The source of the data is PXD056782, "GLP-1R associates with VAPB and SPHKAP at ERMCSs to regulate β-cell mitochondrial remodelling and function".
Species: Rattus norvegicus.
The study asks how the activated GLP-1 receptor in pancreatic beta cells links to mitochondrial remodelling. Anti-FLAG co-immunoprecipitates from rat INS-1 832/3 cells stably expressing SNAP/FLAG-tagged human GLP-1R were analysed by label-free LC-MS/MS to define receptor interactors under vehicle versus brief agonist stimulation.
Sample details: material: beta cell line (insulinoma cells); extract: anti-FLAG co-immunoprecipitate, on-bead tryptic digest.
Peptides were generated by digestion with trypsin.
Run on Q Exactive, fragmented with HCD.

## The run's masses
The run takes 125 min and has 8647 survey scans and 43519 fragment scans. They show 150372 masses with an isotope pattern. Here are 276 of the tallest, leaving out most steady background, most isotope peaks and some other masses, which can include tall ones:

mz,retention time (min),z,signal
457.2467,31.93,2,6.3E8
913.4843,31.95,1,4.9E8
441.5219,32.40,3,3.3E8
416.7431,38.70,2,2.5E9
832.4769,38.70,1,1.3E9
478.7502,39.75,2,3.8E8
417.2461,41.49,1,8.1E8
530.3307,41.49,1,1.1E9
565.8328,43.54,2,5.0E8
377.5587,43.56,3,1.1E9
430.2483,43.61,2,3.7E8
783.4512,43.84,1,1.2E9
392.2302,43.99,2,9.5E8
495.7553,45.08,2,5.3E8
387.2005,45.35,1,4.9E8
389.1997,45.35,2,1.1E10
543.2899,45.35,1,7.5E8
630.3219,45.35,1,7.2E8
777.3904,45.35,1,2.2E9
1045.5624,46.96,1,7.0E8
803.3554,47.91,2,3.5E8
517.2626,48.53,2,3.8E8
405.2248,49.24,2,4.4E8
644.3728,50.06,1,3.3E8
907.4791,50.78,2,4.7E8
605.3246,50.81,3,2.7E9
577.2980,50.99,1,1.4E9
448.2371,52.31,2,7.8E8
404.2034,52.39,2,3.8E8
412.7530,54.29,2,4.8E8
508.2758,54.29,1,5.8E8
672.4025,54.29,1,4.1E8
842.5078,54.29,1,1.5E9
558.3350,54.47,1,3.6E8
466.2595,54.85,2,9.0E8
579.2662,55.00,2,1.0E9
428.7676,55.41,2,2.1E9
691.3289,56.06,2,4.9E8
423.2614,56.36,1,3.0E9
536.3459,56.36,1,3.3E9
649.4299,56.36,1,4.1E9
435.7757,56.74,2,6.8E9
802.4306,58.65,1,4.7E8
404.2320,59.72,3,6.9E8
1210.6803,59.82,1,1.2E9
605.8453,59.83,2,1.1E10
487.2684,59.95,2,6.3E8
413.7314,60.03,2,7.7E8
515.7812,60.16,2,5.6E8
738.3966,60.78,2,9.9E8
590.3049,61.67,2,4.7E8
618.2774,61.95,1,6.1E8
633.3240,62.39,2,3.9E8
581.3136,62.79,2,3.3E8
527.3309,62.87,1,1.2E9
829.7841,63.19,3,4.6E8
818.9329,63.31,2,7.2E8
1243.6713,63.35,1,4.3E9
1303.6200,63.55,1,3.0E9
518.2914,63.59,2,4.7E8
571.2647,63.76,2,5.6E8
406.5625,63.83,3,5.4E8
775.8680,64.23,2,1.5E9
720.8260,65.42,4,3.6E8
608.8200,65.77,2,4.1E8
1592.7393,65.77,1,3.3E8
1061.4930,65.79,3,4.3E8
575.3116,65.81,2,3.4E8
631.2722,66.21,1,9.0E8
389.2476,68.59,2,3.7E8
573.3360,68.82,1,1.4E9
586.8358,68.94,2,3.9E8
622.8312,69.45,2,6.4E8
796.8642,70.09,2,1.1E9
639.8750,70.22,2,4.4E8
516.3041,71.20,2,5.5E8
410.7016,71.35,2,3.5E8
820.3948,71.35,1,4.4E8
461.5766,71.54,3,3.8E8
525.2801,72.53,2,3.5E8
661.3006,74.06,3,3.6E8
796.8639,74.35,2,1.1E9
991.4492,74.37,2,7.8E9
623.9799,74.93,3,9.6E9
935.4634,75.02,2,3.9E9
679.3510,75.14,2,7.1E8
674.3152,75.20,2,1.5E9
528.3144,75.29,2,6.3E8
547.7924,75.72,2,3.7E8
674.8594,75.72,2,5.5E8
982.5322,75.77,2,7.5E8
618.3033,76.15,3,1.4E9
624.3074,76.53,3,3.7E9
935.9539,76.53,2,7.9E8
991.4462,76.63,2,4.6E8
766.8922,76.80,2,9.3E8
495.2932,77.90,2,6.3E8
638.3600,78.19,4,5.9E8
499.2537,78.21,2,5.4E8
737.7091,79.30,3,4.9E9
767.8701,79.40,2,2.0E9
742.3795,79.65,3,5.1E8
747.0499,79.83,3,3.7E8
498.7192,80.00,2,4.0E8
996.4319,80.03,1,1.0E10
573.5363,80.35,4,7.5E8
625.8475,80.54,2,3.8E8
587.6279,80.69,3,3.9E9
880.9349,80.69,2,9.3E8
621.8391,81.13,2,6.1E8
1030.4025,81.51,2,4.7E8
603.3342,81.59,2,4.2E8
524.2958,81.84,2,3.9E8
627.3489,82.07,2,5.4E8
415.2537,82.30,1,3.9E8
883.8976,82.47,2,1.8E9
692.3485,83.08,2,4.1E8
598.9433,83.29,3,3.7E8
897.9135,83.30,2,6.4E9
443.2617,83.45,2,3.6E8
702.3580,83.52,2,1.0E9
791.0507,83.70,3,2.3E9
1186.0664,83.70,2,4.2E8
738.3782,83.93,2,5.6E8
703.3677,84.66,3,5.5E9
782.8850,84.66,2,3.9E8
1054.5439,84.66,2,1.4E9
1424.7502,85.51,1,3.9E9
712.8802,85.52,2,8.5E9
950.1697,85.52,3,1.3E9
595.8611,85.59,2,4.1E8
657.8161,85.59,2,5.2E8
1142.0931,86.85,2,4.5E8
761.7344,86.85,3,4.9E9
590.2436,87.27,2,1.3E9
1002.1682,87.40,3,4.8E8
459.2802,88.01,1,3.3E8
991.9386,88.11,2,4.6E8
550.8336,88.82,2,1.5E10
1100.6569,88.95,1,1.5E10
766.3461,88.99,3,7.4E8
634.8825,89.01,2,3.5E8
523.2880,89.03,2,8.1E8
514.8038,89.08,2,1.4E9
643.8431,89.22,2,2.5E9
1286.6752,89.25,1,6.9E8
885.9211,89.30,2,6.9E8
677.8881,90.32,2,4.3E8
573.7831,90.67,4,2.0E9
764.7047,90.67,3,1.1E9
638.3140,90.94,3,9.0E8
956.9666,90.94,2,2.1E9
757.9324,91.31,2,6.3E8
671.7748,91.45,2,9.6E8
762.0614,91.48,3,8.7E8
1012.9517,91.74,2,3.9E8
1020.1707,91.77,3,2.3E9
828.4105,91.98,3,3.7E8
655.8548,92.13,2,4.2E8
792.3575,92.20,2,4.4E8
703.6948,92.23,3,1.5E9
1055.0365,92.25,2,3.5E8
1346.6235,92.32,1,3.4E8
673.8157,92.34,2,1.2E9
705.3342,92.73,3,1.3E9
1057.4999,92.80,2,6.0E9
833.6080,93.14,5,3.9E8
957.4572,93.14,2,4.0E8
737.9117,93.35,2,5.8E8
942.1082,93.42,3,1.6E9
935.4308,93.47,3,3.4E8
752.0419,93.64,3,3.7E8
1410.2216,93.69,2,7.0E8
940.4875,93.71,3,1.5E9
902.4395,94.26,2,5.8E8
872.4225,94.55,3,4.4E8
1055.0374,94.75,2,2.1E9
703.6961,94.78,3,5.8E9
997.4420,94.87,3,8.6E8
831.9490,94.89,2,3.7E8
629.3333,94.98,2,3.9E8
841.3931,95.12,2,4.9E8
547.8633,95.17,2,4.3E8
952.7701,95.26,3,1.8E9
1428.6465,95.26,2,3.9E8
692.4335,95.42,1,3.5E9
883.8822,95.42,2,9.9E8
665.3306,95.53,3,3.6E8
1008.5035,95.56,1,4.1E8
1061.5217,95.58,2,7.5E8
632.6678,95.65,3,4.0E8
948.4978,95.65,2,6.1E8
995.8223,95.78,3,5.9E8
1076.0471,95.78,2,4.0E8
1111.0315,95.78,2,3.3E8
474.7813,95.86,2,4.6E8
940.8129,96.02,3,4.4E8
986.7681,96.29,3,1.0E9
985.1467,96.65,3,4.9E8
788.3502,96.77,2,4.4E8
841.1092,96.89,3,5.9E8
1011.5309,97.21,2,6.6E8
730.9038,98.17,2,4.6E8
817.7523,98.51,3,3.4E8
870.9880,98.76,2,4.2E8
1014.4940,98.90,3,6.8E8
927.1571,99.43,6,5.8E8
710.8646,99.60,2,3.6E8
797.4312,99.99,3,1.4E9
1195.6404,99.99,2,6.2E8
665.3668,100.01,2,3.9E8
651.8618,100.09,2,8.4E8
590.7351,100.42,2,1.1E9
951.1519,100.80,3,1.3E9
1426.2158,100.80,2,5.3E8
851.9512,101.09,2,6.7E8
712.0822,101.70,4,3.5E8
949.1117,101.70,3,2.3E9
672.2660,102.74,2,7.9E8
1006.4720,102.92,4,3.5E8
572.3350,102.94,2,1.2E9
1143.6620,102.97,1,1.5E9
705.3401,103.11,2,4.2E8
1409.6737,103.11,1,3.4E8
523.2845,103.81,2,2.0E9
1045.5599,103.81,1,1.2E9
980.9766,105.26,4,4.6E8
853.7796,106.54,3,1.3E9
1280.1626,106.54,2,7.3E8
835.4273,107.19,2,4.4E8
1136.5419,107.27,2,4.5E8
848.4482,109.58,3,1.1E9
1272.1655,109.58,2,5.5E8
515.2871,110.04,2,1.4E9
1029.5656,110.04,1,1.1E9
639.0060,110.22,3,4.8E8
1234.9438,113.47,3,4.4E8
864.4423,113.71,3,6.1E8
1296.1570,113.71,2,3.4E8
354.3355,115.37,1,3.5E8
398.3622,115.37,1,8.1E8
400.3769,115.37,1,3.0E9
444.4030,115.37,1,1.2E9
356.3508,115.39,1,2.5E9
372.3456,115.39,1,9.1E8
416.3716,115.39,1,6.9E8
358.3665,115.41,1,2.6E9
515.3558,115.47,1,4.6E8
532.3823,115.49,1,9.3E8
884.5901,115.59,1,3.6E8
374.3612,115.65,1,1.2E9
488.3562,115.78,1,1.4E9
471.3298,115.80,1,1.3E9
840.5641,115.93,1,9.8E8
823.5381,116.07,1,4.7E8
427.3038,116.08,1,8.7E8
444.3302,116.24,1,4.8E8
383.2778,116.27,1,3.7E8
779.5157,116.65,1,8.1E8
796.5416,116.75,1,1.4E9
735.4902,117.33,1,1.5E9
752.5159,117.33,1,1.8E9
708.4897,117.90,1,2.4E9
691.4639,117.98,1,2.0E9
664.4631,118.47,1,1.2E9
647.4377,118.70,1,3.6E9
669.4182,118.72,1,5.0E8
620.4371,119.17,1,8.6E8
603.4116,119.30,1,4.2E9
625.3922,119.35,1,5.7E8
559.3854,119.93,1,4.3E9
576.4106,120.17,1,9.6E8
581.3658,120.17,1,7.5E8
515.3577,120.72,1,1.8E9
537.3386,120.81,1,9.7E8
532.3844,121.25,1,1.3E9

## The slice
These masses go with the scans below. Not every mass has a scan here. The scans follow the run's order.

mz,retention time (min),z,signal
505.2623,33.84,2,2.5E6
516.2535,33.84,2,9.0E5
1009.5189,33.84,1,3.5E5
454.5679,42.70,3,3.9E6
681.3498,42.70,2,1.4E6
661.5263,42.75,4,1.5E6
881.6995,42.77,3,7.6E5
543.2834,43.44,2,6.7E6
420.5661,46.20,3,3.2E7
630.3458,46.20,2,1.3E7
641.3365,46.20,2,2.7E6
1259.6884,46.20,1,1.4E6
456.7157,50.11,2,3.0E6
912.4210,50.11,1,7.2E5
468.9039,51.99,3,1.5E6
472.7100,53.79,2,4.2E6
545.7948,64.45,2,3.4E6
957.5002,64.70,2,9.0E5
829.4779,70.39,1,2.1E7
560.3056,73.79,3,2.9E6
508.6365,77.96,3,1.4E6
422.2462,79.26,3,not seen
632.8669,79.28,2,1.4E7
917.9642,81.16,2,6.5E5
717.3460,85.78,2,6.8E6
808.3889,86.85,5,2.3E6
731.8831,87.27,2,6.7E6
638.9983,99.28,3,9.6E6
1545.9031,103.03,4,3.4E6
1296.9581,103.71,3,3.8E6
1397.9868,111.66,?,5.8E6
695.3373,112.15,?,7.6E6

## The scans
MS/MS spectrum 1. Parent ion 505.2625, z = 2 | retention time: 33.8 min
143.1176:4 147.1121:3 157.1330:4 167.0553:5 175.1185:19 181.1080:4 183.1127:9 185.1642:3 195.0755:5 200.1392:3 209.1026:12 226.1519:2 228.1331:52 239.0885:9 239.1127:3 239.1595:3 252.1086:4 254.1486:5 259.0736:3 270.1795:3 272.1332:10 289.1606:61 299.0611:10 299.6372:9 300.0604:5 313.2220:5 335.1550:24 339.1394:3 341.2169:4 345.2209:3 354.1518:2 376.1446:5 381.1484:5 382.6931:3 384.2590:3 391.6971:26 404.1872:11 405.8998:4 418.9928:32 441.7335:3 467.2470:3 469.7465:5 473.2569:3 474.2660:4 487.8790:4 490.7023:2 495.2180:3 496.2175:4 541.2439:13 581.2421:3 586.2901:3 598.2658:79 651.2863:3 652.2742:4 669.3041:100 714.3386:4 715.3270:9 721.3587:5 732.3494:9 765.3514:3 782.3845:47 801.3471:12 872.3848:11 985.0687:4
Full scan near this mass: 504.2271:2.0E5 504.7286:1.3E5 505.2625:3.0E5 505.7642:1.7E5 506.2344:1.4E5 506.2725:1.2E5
Ion assignments: {"175.12": "y(1)+", "200.14": "a(3)+", "228.13": "b(3)+", "270.18": "int GVL", "272.13": "y(2)-NH3+", "289.16": "y(2)+", "299.64": "y(5)++", "313.22": "a(4)+", "335.16": "y(6)++", "341.22": "b(4)+", "381.15": "int AGHD", "382.69": "y(7)-H2O++", "391.70": "y(7)++", "404.19": "y(3)+", "469.75": "y(9)++", "541.24": "y(4)+", "581.24": "y(5)-NH3+", "598.27": "y(5)+", "651.29": "y(6)-H2O+", "652.27": "y(6)-NH3+", "669.30": "y(6)+", "721.36": "b(8)+", "782.38": "y(7)+"}
Ranked matches:
#1 AGVLAGHDNR (confident)

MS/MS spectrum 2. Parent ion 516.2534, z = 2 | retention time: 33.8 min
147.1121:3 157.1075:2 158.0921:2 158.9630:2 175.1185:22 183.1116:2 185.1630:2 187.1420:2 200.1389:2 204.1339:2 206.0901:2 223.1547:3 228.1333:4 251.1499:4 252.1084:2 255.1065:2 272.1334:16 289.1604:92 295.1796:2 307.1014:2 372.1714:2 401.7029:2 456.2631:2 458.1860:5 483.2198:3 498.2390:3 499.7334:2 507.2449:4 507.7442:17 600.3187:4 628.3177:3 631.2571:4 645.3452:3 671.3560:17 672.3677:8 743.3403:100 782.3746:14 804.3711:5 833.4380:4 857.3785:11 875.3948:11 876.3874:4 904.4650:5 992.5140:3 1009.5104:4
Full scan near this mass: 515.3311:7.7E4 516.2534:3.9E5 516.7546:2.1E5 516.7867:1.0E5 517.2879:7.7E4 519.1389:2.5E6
Ion assignments: no ion series assigned
Ranked matches: no reliable match

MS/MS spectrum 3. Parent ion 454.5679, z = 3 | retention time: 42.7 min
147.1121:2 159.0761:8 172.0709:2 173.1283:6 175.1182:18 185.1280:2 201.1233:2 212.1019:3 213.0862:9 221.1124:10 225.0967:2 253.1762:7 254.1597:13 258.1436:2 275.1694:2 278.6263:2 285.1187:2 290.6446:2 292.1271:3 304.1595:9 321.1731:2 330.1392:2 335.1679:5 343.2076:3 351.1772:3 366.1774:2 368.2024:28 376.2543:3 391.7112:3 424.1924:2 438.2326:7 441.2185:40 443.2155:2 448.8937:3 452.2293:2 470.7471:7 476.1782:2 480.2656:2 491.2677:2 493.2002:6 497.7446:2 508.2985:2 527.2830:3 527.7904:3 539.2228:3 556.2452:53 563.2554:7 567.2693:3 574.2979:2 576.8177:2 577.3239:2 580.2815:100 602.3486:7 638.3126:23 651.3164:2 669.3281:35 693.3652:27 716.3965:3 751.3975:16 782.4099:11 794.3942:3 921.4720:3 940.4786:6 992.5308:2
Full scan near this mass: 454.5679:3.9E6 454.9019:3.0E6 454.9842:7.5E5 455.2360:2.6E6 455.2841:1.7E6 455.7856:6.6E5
Ion assignments: {"175.12": "y(1)+", "212.10": "int PN", "213.09": "int PD", "221.11": "y(3)++", "254.16": "b(2)+", "278.63": "y(4)++", "290.64": "b(5)++", "304.16": "y(2)+", "335.17": "y(5)++", "351.18": "b(3)-NH3+", "366.18": "int LDH", "368.20": "b(3)+", "391.71": "y(6)++", "424.19": "y(3)-NH3+", "441.22": "y(3)+", "448.89": "parent-NH3+++", "497.74": "y(8)++", "539.22": "y(4)-NH3+", "556.25": "y(4)+", "563.26": "b(5)-NH3+", "580.28": "b(5)+", "651.32": "y(5)-H2O+", "669.33": "y(5)+", "693.37": "b(6)+", "782.41": "y(6)+", "921.47": "b(8)+"}
Ranked matches:
#1 RPNPDILDHER (confident)
Probably mixed in: ASGNYATVISHNPETKK/4 at m/z 454.98, with y(1)+ 147.11, b(2)+ 159.08, b(4)+ 330.14, y(3)+ 376.25, b(5)+ 493.20, y(5)+ 602.35, y(8)+ 940.48

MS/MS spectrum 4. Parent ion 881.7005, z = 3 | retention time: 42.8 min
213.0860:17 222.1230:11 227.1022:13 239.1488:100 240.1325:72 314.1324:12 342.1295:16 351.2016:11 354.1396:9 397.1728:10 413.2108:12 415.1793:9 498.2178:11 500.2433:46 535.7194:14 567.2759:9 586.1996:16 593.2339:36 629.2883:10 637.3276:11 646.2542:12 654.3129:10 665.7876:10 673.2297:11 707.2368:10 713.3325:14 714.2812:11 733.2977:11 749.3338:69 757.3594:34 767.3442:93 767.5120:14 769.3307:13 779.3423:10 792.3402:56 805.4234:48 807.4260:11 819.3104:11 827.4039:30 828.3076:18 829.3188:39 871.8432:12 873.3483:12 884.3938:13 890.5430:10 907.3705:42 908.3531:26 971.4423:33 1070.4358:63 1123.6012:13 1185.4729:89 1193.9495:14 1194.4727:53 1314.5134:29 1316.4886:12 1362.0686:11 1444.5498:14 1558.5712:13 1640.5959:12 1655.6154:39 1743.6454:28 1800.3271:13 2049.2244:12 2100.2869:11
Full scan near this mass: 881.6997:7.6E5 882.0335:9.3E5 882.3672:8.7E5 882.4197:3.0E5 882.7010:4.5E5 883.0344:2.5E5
Ion assignments: {"213.09": "int PD", "227.10": "int PE", "239.15": "b(2)-H2O+", "240.13": "b(2)-NH3+", "314.13": "int PES", "342.13": "int PDE", "354.14": "int ESH", "413.21": "y(3)+", "415.18": "int PEST", "500.24": "y(4)+", "535.72": "y(8)++", "593.23": "y(9)++", "629.29": "y(5)+", "654.31": "b(6)-NH3+", "792.34": "y(6)+", "819.31": "y(13)-H2O++", "828.31": "y(13)++", "871.84": "y(14)++", "884.39": "b(8)-NH3+", "907.37": "y(7)+", "971.44": "b(9)-NH3+", "1070.44": "y(8)+", "1185.47": "y(9)+", "1193.95": "y(20)++", "1314.51": "y(10)+", "1558.57": "y(12)+", "1655.62": "y(13)+"}
Ranked matches:
#1 QKPESTTESPDEEDYDYESHEK (confident)

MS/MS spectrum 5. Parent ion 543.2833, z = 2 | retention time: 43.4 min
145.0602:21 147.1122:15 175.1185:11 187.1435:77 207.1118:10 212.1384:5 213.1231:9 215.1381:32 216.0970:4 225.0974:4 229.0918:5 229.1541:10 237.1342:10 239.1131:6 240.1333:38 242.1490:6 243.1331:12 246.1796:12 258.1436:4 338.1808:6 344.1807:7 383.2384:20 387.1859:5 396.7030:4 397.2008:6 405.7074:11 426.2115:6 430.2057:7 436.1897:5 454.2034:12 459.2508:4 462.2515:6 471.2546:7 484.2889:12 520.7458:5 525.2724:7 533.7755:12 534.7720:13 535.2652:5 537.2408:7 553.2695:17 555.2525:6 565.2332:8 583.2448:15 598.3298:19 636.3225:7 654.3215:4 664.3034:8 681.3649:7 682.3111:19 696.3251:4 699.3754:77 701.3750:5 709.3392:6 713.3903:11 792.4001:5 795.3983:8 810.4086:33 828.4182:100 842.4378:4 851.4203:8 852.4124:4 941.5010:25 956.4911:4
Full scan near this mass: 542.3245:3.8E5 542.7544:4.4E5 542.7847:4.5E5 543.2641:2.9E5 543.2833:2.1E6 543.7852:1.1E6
Ion assignments: {"145.06": "b(1)+", "147.11": "y(1)+", "215.14": "int LE-CO", "216.10": "int TN", "229.15": "y(2)-NH3+", "237.13": "int HV", "239.11": "int TH", "240.13": "b(2)-H2O+", "243.13": "int LE", "246.18": "y(2)+", "258.14": "b(2)+", "338.18": "int THV", "344.18": "int LET", "383.24": "y(3)+", "387.19": "b(3)+", "405.71": "y(7)-H2O++", "454.20": "int TNTH", "462.25": "y(8)-H2O++", "471.25": "y(8)++", "484.29": "y(4)+", "534.77": "parent-NH3++", "598.33": "y(5)+", "681.36": "y(6)-H2O+", "699.38": "y(6)+", "810.41": "y(7)-H2O+", "828.42": "y(7)+", "941.50": "y(8)+"}
Ranked matches:
#1 [Carbamyl]-TLETNTHVK (fairly confident)

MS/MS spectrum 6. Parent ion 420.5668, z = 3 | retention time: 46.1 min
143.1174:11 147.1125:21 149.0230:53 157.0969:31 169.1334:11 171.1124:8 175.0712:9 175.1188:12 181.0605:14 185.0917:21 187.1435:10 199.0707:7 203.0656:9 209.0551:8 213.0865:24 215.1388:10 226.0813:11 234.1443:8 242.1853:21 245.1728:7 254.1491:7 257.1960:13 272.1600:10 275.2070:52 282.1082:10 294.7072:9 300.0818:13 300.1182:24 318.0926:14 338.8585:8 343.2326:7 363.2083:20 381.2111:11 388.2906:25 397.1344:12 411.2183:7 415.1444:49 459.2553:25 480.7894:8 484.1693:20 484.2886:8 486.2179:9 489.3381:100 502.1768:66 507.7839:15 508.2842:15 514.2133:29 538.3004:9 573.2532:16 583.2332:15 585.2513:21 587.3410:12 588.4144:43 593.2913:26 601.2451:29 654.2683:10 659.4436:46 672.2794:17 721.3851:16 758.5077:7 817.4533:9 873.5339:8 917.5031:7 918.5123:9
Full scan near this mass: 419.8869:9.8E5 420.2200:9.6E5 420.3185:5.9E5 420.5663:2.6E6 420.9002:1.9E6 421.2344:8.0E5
Ion assignments: {"143.12": "int VA-CO", "147.11": "y(1)+", "157.10": "a(2)+", "171.11": "int VA", "175.07": "int DS-CO", "185.09": "b(2)+", "187.14": "int TL-CO", "203.07": "int DS", "213.09": "int PD", "215.14": "int TL", "242.19": "int LK", "245.17": "y(4)++", "254.15": "int AVT-H2O", "257.20": "y(2)-H2O+", "272.16": "int AVT", "275.21": "y(2)+", "282.11": "b(3)-H2O+", "294.71": "y(5)++", "300.08": "int DSD-H2O", "300.12": "b(3)+", "318.09": "int DSD", "343.23": "int TLK", "388.29": "y(3)+", "415.14": "int PDSD", "480.79": "y(9)++", "484.17": "b(5)-H2O+", "489.34": "y(4)+", "502.18": "b(5)+", "514.21": "int PDSDV", "538.30": "y(10)++", "573.25": "a(6)+", "583.23": "b(6)-H2O+", "585.25": "int PDSDVA", "601.25": "b(6)+", "654.27": "b(7)-H2O+", "659.44": "y(6)+", "672.28": "b(7)+", "758.51": "y(7)+", "873.53": "y(8)+"}
Ranked matches:
#1 SPDSDVAVTLKK (confident)

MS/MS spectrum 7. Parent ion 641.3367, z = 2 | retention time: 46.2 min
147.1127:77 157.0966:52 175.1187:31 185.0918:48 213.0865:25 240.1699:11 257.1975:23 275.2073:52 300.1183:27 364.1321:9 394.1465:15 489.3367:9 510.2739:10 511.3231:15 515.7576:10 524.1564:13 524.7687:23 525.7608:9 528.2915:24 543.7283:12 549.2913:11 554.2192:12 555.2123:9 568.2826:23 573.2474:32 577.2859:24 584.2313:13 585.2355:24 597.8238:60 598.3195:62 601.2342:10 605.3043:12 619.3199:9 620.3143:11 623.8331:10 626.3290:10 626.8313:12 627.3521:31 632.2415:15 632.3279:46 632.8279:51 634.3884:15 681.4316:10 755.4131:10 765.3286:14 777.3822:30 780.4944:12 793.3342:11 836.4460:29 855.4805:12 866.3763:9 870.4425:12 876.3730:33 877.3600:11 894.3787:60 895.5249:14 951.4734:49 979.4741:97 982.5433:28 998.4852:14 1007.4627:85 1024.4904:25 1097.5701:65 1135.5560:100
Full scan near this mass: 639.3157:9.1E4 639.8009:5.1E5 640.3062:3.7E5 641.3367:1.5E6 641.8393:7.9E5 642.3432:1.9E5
Relative to scan 6, the neutral mass is about 21.98 Da heavier. The peaks in common include that scan's b(2)+, b(3)+, y(1)+, y(2)+ and y(4)+. Shifted by that mass, divided by the ion's charge: scan 6's b(5)+ to 524.16, y(8)+ to 895.52, y(10)++ to 549.29.
Ion assignments: {"147.11": "y(1)+", "157.10": "a(2)+", "185.09": "b(2)+", "213.09": "int PD", "257.20": "y(2)-H2O+", "275.21": "y(2)+", "300.12": "b(3)+", "489.34": "y(4)+", "524.16": "b(5)+", "549.29": "y(10)++", "568.28": "b(11)++", "597.82": "y(11)++", "632.33": "parent-H2O++", "632.83": "parent-NH3++", "793.33": "b(8)+", "876.37": "b(9)-H2O+", "894.38": "b(9)+", "895.52": "y(8)+", "979.47": "a(10)+", "982.54": "y(9)+", "1007.46": "b(10)+", "1097.57": "y(10)+", "1135.56": "b(11)+"}
Ranked matches:
#1 SPDSDVAVTLKK, carrying a sodium ion in place of a proton (+21.982 Da) at an undetermined site (fairly confident)

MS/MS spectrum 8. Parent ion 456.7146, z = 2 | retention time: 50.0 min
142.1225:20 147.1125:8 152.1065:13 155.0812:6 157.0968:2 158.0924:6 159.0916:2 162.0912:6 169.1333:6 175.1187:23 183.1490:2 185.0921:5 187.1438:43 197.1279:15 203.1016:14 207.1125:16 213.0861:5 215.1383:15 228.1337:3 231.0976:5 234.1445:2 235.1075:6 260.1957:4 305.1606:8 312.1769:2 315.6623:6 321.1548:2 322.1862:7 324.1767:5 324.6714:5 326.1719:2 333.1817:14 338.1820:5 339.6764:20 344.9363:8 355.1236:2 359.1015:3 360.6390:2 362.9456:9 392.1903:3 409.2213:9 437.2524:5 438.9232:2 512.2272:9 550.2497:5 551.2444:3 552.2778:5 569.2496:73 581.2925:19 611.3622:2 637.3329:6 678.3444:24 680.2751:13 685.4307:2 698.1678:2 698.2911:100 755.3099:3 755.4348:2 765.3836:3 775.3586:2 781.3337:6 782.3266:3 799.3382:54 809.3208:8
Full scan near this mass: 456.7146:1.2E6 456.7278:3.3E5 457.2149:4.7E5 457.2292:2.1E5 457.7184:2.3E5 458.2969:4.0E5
Ion assignments: {"158.09": "y(1)-NH3+", "175.12": "y(1)+", "187.14": "a(2)+", "197.13": "b(2)-H2O+", "203.10": "int TE-CO", "207.11": "int SF-CO", "213.09": "int TE-H2O", "215.14": "b(2)+", "231.10": "int TE", "235.11": "int SF", "305.16": "y(2)-NH3+", "322.19": "y(2)+", "326.17": "b(3)-H2O+", "392.19": "y(3)-NH3+", "409.22": "y(3)+", "512.23": "y(4)+", "569.25": "y(5)+", "680.28": "y(6)-H2O+", "698.29": "y(6)+", "781.33": "y(7)-H2O+", "799.34": "y(7)+"}
Ranked matches:
#1 LTEGCSFR (confident)

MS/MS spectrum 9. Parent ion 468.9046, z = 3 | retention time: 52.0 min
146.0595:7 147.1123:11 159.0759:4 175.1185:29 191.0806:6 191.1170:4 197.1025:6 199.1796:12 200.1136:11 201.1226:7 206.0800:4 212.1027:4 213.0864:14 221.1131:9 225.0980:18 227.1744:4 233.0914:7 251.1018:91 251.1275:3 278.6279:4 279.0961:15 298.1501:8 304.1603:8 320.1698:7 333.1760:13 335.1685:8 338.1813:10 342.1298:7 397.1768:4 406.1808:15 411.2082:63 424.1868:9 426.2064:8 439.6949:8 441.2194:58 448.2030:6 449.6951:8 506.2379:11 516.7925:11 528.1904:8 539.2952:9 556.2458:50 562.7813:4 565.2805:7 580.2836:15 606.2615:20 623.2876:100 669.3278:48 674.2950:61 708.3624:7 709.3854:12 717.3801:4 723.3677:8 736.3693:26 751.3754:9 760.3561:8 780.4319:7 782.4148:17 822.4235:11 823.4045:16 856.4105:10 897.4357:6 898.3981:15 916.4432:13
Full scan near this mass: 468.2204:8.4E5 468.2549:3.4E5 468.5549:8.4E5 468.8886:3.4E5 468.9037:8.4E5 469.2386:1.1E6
Relative to scan 3, the neutral mass is about 43.01 Da heavier. Shared peaks include that scan's y(2)+, y(3)+, y(3)++, y(4)+, y(4)++, y(5)+, y(5)++ and y(6)+. Shifted by that mass: scan 3's b(3)+ to 411.21, b(5)+ to 623.29, b(6)+ to 736.37.
Ion assignments: {"175.12": "y(1)+", "197.10": "b(3)-H2O++", "199.18": "int IL-CO", "200.11": "b(1)+", "212.10": "int PN", "213.09": "int PD", "221.11": "y(3)++", "227.17": "int IL", "278.63": "y(4)++", "304.16": "y(2)+", "335.17": "y(5)++", "411.21": "b(3)+", "441.22": "y(3)+", "556.25": "y(4)+", "606.26": "b(5)-NH3+", "623.29": "b(5)+", "669.33": "y(5)+", "736.37": "b(6)+", "782.41": "y(6)+", "897.44": "y(7)+"}
Ranked matches:
#1 [Carbamyl]-RPNPDILDHER (fairly confident)

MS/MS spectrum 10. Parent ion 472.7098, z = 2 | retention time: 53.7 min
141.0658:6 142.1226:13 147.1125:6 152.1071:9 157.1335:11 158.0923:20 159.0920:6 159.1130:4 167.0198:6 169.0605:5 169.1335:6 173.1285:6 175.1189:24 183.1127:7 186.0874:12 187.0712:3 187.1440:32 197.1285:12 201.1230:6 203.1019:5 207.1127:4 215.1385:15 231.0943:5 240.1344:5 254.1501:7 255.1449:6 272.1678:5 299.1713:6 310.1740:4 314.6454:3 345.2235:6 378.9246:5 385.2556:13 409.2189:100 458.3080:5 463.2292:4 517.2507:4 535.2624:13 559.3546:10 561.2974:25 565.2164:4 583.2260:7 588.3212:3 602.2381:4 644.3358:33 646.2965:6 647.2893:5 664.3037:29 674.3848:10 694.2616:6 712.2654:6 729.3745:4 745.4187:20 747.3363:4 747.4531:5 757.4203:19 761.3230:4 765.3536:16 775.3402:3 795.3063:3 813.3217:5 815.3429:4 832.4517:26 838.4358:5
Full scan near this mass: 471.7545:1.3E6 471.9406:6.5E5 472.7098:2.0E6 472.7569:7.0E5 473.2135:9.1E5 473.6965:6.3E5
Ion assignments: no ion series assigned
Ranked matches: no confident match

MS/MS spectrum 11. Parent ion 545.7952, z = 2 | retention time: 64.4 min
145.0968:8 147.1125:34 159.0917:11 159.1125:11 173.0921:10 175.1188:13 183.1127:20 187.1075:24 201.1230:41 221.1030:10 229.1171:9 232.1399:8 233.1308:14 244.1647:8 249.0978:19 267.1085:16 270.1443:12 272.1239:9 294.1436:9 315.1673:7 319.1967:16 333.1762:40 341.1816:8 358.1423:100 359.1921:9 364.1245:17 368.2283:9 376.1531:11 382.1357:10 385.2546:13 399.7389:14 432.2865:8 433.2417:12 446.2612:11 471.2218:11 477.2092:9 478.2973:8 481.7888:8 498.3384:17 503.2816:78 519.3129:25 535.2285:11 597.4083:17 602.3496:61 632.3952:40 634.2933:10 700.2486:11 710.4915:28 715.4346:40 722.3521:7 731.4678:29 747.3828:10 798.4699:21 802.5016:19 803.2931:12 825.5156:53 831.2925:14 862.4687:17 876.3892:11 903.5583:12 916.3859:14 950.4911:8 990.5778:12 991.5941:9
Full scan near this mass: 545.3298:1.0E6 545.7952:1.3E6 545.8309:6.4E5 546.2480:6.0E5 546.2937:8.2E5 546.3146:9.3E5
Ion assignments: {"147.11": "y(1)+", "201.12": "a(2)+", "229.12": "b(2)+", "315.17": "y(3)-H2O+", "333.18": "y(3)+", "358.14": "b(3)-H2O+", "376.15": "b(3)+", "446.26": "y(4)+", "471.22": "b(4)-H2O+", "503.28": "y(5)+", "602.35": "y(6)+", "715.43": "y(7)+", "798.47": "y(8)-CH4SO+", "862.47": "y(8)+"}
Ranked matches:
#1 EVM[Oxidation]IVGIGEK (confident)
Probably mixed in: VSTAVLSITAK/2 at m/z 545.33, with b(2)+ 187.11, y(3)+ 319.20, b(4)+ 359.19, y(5)+ 519.31, y(6)+ 632.40, y(7)+ 731.47, y(8)+ 802.50, y(10)+ 990.58

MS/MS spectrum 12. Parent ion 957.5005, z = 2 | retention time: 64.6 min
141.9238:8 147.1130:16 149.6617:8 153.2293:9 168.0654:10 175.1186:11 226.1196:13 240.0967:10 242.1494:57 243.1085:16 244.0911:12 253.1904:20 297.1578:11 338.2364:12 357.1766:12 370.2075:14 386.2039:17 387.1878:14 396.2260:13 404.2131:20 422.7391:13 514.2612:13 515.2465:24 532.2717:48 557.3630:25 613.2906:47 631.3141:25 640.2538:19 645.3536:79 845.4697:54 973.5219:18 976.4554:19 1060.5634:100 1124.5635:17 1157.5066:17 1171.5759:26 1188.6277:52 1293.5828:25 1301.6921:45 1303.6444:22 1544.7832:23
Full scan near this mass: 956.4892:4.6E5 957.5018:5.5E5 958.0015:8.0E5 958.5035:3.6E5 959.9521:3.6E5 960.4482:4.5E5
Ion assignments: {"147.11": "y(1)+", "242.15": "b(2)+", "243.11": "int QN", "244.09": "int NE", "357.18": "int NEL", "370.21": "b(3)+", "386.20": "y(3)-H2O+", "387.19": "y(3)-NH3+", "404.21": "y(3)+", "514.26": "y(4)-H2O+", "515.25": "y(4)-NH3+", "532.27": "y(4)+", "613.29": "b(5)+", "645.35": "y(5)+", "845.47": "y(7)+", "973.52": "y(8)+", "1060.56": "y(9)+", "1171.58": "y(10)-NH3+", "1188.63": "y(10)+", "1301.69": "y(11)+", "1544.78": "y(13)+"}
Ranked matches:
#1 LQQNELQSQSLLQQEK (confident)

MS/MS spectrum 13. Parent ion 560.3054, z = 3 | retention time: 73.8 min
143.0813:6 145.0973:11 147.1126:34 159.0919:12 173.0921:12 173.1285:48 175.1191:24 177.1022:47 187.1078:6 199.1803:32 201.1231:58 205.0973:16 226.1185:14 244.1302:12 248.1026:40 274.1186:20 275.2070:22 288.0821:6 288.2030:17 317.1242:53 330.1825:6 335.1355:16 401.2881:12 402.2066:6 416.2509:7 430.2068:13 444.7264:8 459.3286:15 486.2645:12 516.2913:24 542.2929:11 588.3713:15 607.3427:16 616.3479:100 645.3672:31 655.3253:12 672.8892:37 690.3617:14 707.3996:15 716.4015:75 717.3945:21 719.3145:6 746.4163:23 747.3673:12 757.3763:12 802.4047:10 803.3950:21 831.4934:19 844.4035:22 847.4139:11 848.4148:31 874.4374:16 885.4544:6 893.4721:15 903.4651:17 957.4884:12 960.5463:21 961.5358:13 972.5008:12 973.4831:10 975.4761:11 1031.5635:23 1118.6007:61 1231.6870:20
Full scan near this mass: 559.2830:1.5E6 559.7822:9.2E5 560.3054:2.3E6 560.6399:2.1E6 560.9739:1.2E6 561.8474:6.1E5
Ion assignments: {"147.11": "y(1)+", "173.13": "int SL-CO", "201.12": "int SL", "244.13": "int DK", "248.10": "b(2)+", "275.21": "y(2)+", "317.12": "b(3)-H2O+", "335.14": "b(3)+", "416.25": "y(7)++", "430.21": "b(4)-H2O+", "459.33": "y(4)+", "516.29": "y(9)++", "588.37": "y(5)+", "607.34": "y(11)-H2O++", "616.35": "y(11)++", "672.89": "y(12)++", "707.40": "y(13)-H2O++", "716.40": "y(13)++", "831.49": "y(7)+", "848.41": "b(8)+", "1031.56": "y(9)+", "1118.60": "y(10)+", "1231.69": "y(11)+"}
Ranked matches:
#1 [Carbamyl]-GFSLLSAEDKEALKK (leaning)

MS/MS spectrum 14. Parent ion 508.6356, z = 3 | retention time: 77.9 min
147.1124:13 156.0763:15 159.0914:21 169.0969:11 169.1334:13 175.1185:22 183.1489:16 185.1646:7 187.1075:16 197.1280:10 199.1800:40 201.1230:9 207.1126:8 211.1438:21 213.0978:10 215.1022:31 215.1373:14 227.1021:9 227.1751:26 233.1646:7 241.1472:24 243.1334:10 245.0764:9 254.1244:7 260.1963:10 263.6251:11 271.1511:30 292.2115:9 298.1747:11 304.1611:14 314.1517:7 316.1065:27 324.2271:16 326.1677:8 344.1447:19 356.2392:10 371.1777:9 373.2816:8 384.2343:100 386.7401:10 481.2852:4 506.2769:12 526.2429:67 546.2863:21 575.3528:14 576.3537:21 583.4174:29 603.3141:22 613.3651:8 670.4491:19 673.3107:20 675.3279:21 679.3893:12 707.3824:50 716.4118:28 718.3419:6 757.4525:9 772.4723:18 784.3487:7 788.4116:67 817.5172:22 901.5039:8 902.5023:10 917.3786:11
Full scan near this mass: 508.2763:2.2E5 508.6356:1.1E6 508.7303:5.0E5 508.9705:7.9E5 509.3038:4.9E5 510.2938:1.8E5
Ion assignments: {"147.11": "y(1)+", "241.15": "b(4)++", "254.12": "b(2)-NH3+", "260.20": "y(2)+", "271.15": "b(2)+", "292.21": "y(5)++", "298.17": "int SPL", "324.23": "int PLI", "356.24": "a(3)+", "373.28": "y(3)+", "384.23": "b(3)+", "481.29": "b(4)+", "583.42": "y(5)+", "670.45": "y(6)+", "679.39": "a(6)+", "707.38": "b(6)+", "817.52": "y(7)+"}
Ranked matches:
#1 NRLPPEFSPLIIK (confident)

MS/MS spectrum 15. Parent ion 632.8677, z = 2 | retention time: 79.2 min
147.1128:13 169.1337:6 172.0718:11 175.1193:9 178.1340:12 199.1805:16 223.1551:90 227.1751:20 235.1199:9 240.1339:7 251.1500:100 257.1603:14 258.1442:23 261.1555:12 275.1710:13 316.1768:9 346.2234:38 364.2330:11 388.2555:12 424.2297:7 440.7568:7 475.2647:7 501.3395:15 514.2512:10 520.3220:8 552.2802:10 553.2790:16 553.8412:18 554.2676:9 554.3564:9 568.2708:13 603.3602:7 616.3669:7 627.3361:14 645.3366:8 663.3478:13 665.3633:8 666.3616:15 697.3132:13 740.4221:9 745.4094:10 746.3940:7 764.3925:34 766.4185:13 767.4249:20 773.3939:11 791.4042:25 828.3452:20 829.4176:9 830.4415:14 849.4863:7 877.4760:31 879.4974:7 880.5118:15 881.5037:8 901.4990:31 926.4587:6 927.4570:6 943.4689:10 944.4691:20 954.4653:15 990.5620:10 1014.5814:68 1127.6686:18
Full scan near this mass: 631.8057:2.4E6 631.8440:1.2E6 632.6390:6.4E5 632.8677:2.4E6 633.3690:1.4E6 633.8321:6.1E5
Ion assignments: {"147.11": "y(1)+", "199.18": "int LL-CO", "223.16": "a(2)+", "227.18": "int LL", "251.15": "b(2)+", "257.16": "y(2)-H2O+", "258.14": "y(2)-NH3+", "275.17": "y(2)+", "346.22": "b(3)-H2O+", "364.23": "b(3)+", "388.26": "y(3)+", "501.34": "y(4)+", "520.32": "b(5)+", "616.37": "y(5)+", "745.41": "y(6)+", "764.39": "b(7)+", "849.49": "a(8)+", "877.48": "b(8)+", "901.50": "y(8)+", "990.56": "b(9)+", "1014.58": "y(9)+", "1127.67": "y(10)+"}
Ranked matches:
#1 HLLGVEDLLQK (confident)

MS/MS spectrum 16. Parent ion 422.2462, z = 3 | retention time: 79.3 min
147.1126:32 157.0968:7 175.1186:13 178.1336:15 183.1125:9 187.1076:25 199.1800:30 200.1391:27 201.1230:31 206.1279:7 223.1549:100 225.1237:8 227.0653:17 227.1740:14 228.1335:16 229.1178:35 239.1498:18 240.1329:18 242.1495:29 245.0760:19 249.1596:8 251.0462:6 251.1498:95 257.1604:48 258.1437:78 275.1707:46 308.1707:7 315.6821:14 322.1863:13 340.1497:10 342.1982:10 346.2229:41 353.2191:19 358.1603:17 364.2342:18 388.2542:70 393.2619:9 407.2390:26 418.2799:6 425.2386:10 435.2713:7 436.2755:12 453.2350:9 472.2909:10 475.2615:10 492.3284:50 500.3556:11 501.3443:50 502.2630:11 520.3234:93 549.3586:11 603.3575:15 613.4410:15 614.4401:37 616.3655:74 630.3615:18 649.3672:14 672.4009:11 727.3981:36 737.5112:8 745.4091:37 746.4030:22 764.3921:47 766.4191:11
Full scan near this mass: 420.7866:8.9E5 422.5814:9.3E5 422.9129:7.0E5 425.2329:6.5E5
Same neutral mass as scan 15, at another charge and at about the same time. Shared peaks include scan 15's b(3)+, b(5)+, b(7)+, y(1)+, y(2)+, y(3)+, y(5)+ and y(6)+.
Ion assignments: {"147.11": "y(1)+", "157.10": "int GV", "199.18": "int LL-CO", "201.12": "int VE-CO", "223.15": "a(2)+", "227.07": "int ED-H2O", "227.17": "int LL", "229.12": "int VE", "242.15": "int LQ", "245.08": "int ED", "251.15": "b(2)+", "257.16": "y(2)-H2O+", "258.14": "y(2)-NH3+", "275.17": "y(2)+", "340.15": "int EDL-H2O", "346.22": "b(3)-H2O+", "358.16": "int EDL", "364.23": "b(3)+", "388.25": "y(3)+", "492.33": "a(5)+", "520.32": "b(5)+", "616.37": "y(5)+", "649.37": "b(6)+", "727.40": "y(6)-H2O+", "745.41": "y(6)+", "764.39": "b(7)+"}
Ranked matches:
#1 HLLGVEDLLQK (confident)

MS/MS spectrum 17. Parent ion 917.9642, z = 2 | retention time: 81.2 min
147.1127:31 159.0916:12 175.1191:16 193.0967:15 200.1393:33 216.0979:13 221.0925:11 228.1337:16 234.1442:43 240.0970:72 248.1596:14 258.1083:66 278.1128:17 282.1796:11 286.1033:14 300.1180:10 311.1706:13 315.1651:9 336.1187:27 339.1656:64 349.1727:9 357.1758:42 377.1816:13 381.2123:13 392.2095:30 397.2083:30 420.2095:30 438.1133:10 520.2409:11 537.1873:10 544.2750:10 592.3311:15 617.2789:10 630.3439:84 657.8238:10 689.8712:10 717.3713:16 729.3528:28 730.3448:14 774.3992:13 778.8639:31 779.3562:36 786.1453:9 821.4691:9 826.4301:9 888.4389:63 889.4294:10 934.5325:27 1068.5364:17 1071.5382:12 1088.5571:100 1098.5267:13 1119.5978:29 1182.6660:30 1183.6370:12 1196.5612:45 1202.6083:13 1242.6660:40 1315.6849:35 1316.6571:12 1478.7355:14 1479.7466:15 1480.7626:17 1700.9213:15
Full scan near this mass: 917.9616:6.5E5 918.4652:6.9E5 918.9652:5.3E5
Ion assignments: {"147.11": "y(1)+", "200.14": "int QV-CO", "228.13": "int QV", "234.14": "y(2)+", "240.10": "b(2)-H2O+", "258.11": "b(2)+", "278.11": "int YN", "282.18": "int PLA", "315.17": "int NIS", "339.17": "b(3)-H2O+", "349.17": "y(3)+", "357.18": "b(3)+", "377.18": "int VYN", "397.21": "int PLAD", "420.21": "y(4)+", "520.24": "b(4)+", "630.34": "y(6)+", "717.37": "y(7)+", "729.35": "b(6)-H2O+", "730.34": "b(6)-NH3+", "774.40": "y(8)+", "888.44": "y(9)+", "1071.54": "y(11)-NH3+", "1088.56": "y(11)+", "1183.64": "y(12)-H2O+", "1315.68": "y(13)+", "1478.74": "y(14)+", "1479.75": "y(14)+ isotope", "1480.76": "y(14)+ 2nd isotope"}
Ranked matches:
#1 EQVYNISINGSPLADSK (confident)

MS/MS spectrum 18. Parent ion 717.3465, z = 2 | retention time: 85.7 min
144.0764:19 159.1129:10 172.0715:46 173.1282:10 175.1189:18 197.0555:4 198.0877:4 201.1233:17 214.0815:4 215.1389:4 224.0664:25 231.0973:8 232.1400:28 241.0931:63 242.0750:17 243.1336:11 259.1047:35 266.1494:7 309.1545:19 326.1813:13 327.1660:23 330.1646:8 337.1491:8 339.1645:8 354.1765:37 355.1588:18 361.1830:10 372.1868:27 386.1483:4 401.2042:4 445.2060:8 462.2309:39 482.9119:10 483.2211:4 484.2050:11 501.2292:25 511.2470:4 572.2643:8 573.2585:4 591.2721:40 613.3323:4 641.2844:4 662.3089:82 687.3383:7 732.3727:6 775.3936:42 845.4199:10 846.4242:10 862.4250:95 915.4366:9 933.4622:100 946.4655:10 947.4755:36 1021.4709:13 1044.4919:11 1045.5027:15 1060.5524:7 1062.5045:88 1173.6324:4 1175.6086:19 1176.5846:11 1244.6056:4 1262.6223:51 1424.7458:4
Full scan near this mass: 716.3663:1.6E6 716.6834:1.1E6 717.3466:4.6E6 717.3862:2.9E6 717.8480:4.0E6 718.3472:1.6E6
Ion assignments: {"144.08": "a(1)+", "172.07": "b(1)+", "173.13": "int SL-CO", "175.12": "y(1)+", "201.12": "int SL", "215.14": "int LE-CO", "231.10": "int ET", "232.14": "y(2)+", "241.09": "b(2)-H2O+", "242.08": "b(2)-NH3+", "243.13": "int LE", "259.10": "b(2)+", "330.16": "int SLE", "354.18": "b(3)-H2O+", "355.16": "b(3)-NH3+", "361.18": "y(3)+", "372.19": "b(3)+", "401.20": "int SLEA", "445.21": "y(4)-NH3+", "462.23": "y(4)+", "483.22": "b(4)-H2O+", "484.21": "b(4)-NH3+", "501.23": "b(4)+", "572.26": "b(5)+", "573.26": "y(5)-H2O+", "591.27": "y(5)+", "641.28": "b(6)-H2O+", "662.31": "y(6)+", "775.39": "y(7)+", "862.43": "y(8)+", "933.46": "y(9)+", "1044.49": "y(10)-H2O+", "1062.50": "y(10)+", "1244.61": "y(12)-H2O+", "1262.62": "y(12)+"}
Ranked matches:
#1 [Carbamyl]-QSLEASLAETEGR (fairly confident)

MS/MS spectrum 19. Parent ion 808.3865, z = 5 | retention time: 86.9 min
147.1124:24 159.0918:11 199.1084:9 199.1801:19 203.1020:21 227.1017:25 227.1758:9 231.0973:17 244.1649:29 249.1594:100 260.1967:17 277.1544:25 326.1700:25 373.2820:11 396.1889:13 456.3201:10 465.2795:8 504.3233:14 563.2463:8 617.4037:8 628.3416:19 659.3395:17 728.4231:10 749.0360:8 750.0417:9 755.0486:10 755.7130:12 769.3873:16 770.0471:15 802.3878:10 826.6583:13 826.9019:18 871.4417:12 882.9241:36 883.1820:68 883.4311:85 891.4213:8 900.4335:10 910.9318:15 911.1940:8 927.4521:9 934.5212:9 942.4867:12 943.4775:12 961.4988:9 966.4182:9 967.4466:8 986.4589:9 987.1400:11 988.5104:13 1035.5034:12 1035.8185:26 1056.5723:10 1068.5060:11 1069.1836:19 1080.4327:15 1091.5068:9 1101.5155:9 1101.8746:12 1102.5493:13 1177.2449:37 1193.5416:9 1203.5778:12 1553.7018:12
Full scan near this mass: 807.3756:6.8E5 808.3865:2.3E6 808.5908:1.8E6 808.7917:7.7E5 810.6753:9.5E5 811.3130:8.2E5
Ion assignments: {"147.11": "y(1)+", "244.16": "y(2)+", "249.16": "a(2)+", "277.15": "b(2)+", "326.17": "int PEV", "659.34": "y(17)+++", "728.42": "y(6)+", "988.51": "y(17)++", "1035.82": "y(26)+++", "1101.87": "y(28)+++", "1177.24": "y(30)+++"}
Ranked matches:
#1 YITEPEVVFEEHEVN[Deamidated]EDARPMTAFESEKEIELPK at M+2 (tentative)
#2 YITEPEVVFEEHEVNEDARPMTAFESEKEIELPK at M+3 (doubtful)
Deamidation and a 13C precursor both add about 1 Da.

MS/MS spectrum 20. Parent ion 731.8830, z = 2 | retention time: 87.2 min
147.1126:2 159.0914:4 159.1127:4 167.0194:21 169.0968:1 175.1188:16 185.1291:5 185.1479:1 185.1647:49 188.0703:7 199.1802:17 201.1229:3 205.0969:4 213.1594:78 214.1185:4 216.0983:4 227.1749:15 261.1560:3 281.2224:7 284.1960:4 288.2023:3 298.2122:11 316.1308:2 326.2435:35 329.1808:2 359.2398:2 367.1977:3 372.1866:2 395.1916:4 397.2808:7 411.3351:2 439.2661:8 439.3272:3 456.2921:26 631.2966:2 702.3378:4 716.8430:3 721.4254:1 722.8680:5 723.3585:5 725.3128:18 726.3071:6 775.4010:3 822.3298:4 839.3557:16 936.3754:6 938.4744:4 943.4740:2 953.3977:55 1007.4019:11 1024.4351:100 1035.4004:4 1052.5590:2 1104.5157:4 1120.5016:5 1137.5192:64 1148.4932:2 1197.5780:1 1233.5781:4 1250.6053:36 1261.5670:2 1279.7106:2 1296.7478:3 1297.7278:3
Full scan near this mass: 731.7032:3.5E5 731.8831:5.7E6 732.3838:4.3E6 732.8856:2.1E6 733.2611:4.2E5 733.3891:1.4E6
Ion assignments: {"147.11": "y(1)+", "159.09": "W immonium", "261.16": "y(2)+", "372.19": "y(3)-NH3+", "395.19": "b(4)-NH3+", "775.40": "b(7)+", "938.47": "y(7)+", "943.47": "b(8)-H2O+"}
Ranked matches:
#1 QPSVLYSWIQNK (tentative)

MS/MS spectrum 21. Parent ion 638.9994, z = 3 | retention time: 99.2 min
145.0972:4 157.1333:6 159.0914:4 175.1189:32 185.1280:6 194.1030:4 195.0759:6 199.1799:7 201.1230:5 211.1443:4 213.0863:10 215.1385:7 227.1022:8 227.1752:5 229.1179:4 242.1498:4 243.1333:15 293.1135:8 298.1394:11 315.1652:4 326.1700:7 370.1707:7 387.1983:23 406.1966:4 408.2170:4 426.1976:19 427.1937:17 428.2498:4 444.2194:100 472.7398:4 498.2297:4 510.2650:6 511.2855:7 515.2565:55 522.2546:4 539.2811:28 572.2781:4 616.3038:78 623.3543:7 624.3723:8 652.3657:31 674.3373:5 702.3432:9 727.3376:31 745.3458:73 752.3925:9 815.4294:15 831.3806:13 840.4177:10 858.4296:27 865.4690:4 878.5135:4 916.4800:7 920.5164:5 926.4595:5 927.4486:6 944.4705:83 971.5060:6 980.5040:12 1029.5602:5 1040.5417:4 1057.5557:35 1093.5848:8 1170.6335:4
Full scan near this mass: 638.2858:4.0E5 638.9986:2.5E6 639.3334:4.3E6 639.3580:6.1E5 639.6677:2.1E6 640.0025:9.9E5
Ion assignments: {"175.12": "y(1)+", "194.10": "y(3)++", "199.18": "int LL-CO", "211.14": "b(2)+", "213.09": "int PD", "215.14": "int EL-CO", "227.10": "int PE", "227.18": "int LL", "242.15": "int QL", "243.13": "int EL", "293.11": "int YE", "298.14": "int PEA", "370.17": "y(3)-NH3+", "387.20": "y(3)+", "406.20": "int LYE", "426.20": "int PEAQ", "427.19": "y(4)-NH3+", "444.22": "y(4)+", "498.23": "y(5)-NH3+", "511.29": "a(5)+", "515.26": "y(5)+", "522.25": "b(5)-NH3+", "539.28": "b(5)+", "616.30": "y(6)+", "624.37": "a(6)+", "652.37": "b(6)+", "702.34": "int PEAQLY", "727.34": "y(7)-H2O+", "745.35": "y(7)+", "815.43": "b(7)+", "840.42": "y(8)-H2O+", "858.43": "y(8)+", "916.48": "a(8)+", "926.46": "b(8)-H2O+", "927.45": "b(8)-NH3+", "944.47": "b(8)+", "971.51": "y(9)+", "1029.56": "a(9)+", "1057.56": "b(9)+", "1170.63": "b(10)+"}
Ranked matches:
#1 LPEAQLYELLETAGPDR (confident)

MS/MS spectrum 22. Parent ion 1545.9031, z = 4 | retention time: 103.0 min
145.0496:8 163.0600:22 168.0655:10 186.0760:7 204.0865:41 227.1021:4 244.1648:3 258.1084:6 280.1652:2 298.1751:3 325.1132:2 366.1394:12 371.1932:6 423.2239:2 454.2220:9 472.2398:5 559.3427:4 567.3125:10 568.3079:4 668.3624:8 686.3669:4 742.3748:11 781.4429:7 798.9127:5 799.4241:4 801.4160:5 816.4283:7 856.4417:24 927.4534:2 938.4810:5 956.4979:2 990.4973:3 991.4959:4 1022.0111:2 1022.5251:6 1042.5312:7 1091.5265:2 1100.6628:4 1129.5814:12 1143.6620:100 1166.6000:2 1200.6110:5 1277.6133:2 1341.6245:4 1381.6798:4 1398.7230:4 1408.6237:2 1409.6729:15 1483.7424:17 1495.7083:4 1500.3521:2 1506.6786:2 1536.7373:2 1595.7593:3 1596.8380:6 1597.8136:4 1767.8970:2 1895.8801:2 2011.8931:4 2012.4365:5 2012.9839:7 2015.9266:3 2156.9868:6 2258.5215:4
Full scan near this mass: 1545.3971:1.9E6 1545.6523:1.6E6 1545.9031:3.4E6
Ion assignments: no ion series assigned
Ranked matches: no confident match

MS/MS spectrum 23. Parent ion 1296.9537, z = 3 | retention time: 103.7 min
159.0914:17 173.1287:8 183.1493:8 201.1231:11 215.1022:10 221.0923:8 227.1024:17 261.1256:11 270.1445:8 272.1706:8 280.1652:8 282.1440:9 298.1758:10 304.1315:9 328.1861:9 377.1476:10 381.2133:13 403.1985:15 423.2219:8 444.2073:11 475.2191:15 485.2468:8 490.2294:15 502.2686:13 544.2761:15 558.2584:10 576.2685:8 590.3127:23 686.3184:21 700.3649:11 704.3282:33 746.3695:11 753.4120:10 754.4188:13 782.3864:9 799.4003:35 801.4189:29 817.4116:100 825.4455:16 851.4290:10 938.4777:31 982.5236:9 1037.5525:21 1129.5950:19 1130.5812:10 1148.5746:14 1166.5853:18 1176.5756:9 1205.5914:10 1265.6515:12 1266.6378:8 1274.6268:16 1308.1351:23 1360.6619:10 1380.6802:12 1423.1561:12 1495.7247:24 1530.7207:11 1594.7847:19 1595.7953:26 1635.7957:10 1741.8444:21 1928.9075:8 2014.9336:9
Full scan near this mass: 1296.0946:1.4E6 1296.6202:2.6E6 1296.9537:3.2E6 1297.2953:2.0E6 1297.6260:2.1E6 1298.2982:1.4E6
Ion assignments: {"159.09": "W immonium", "173.13": "a(2)+", "201.12": "b(2)+", "272.17": "y(2)+", "304.13": "b(3)+", "328.19": "int VEV", "403.20": "b(4)+", "490.23": "int DVQF", "502.27": "b(5)+", "700.36": "y(6)+", "801.42": "y(7)+", "938.48": "y(8)+", "1037.55": "y(9)+", "1148.57": "y(10)-H2O+", "1166.59": "y(10)+", "1265.65": "y(11)+", "1380.68": "y(12)+"}
Ranked matches:
#1 VTCVVVDVSEEEPDVQFSWFVNN[Deamidated]VEVHTAQTQPR (leaning)

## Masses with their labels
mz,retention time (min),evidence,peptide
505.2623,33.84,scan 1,AGVLAGHDNR
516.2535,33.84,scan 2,unassigned
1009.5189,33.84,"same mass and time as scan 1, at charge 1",AGVLAGHDNR
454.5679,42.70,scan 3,RPNPDILDHER
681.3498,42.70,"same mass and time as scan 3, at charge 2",RPNPDILDHER
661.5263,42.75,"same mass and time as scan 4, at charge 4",QKPESTTESPDEEDYDYESHEK
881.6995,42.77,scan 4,QKPESTTESPDEEDYDYESHEK
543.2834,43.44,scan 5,[Carbamyl]-TLETNTHVK
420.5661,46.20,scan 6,SPDSDVAVTLKK
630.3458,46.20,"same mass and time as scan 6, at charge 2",SPDSDVAVTLKK
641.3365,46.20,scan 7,"SPDSDVAVTLKK and a sodium ion in place of a proton (+21.982 Da), position not fixed by the fragments"
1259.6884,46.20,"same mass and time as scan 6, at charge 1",SPDSDVAVTLKK
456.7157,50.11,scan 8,LTEGCSFR
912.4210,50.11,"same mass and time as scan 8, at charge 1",LTEGCSFR
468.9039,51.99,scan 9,[Carbamyl]-RPNPDILDHER
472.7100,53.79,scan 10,unassigned
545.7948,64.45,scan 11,EVM[Oxidation]IVGIGEK
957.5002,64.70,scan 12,LQQNELQSQSLLQQEK
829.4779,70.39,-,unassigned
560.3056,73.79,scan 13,[Carbamyl]-GFSLLSAEDKEALKK (uncertain)
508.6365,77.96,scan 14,NRLPPEFSPLIIK
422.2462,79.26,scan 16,HLLGVEDLLQK
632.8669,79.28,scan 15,HLLGVEDLLQK
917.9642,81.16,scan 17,EQVYNISINGSPLADSK
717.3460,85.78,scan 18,[Carbamyl]-QSLEASLAETEGR
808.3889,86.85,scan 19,YITEPEVVFEEHEVN[Deamidated]EDARPMTAFESEKEIELPK at M+2 (uncertain)
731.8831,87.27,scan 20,QPSVLYSWIQNK (only a guess)
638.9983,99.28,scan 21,LPEAQLYELLETAGPDR
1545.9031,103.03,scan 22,unassigned
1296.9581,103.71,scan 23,VTCVVVDVSEEEPDVQFSWFVNN[Deamidated]VEVHTAQTQPR (uncertain)
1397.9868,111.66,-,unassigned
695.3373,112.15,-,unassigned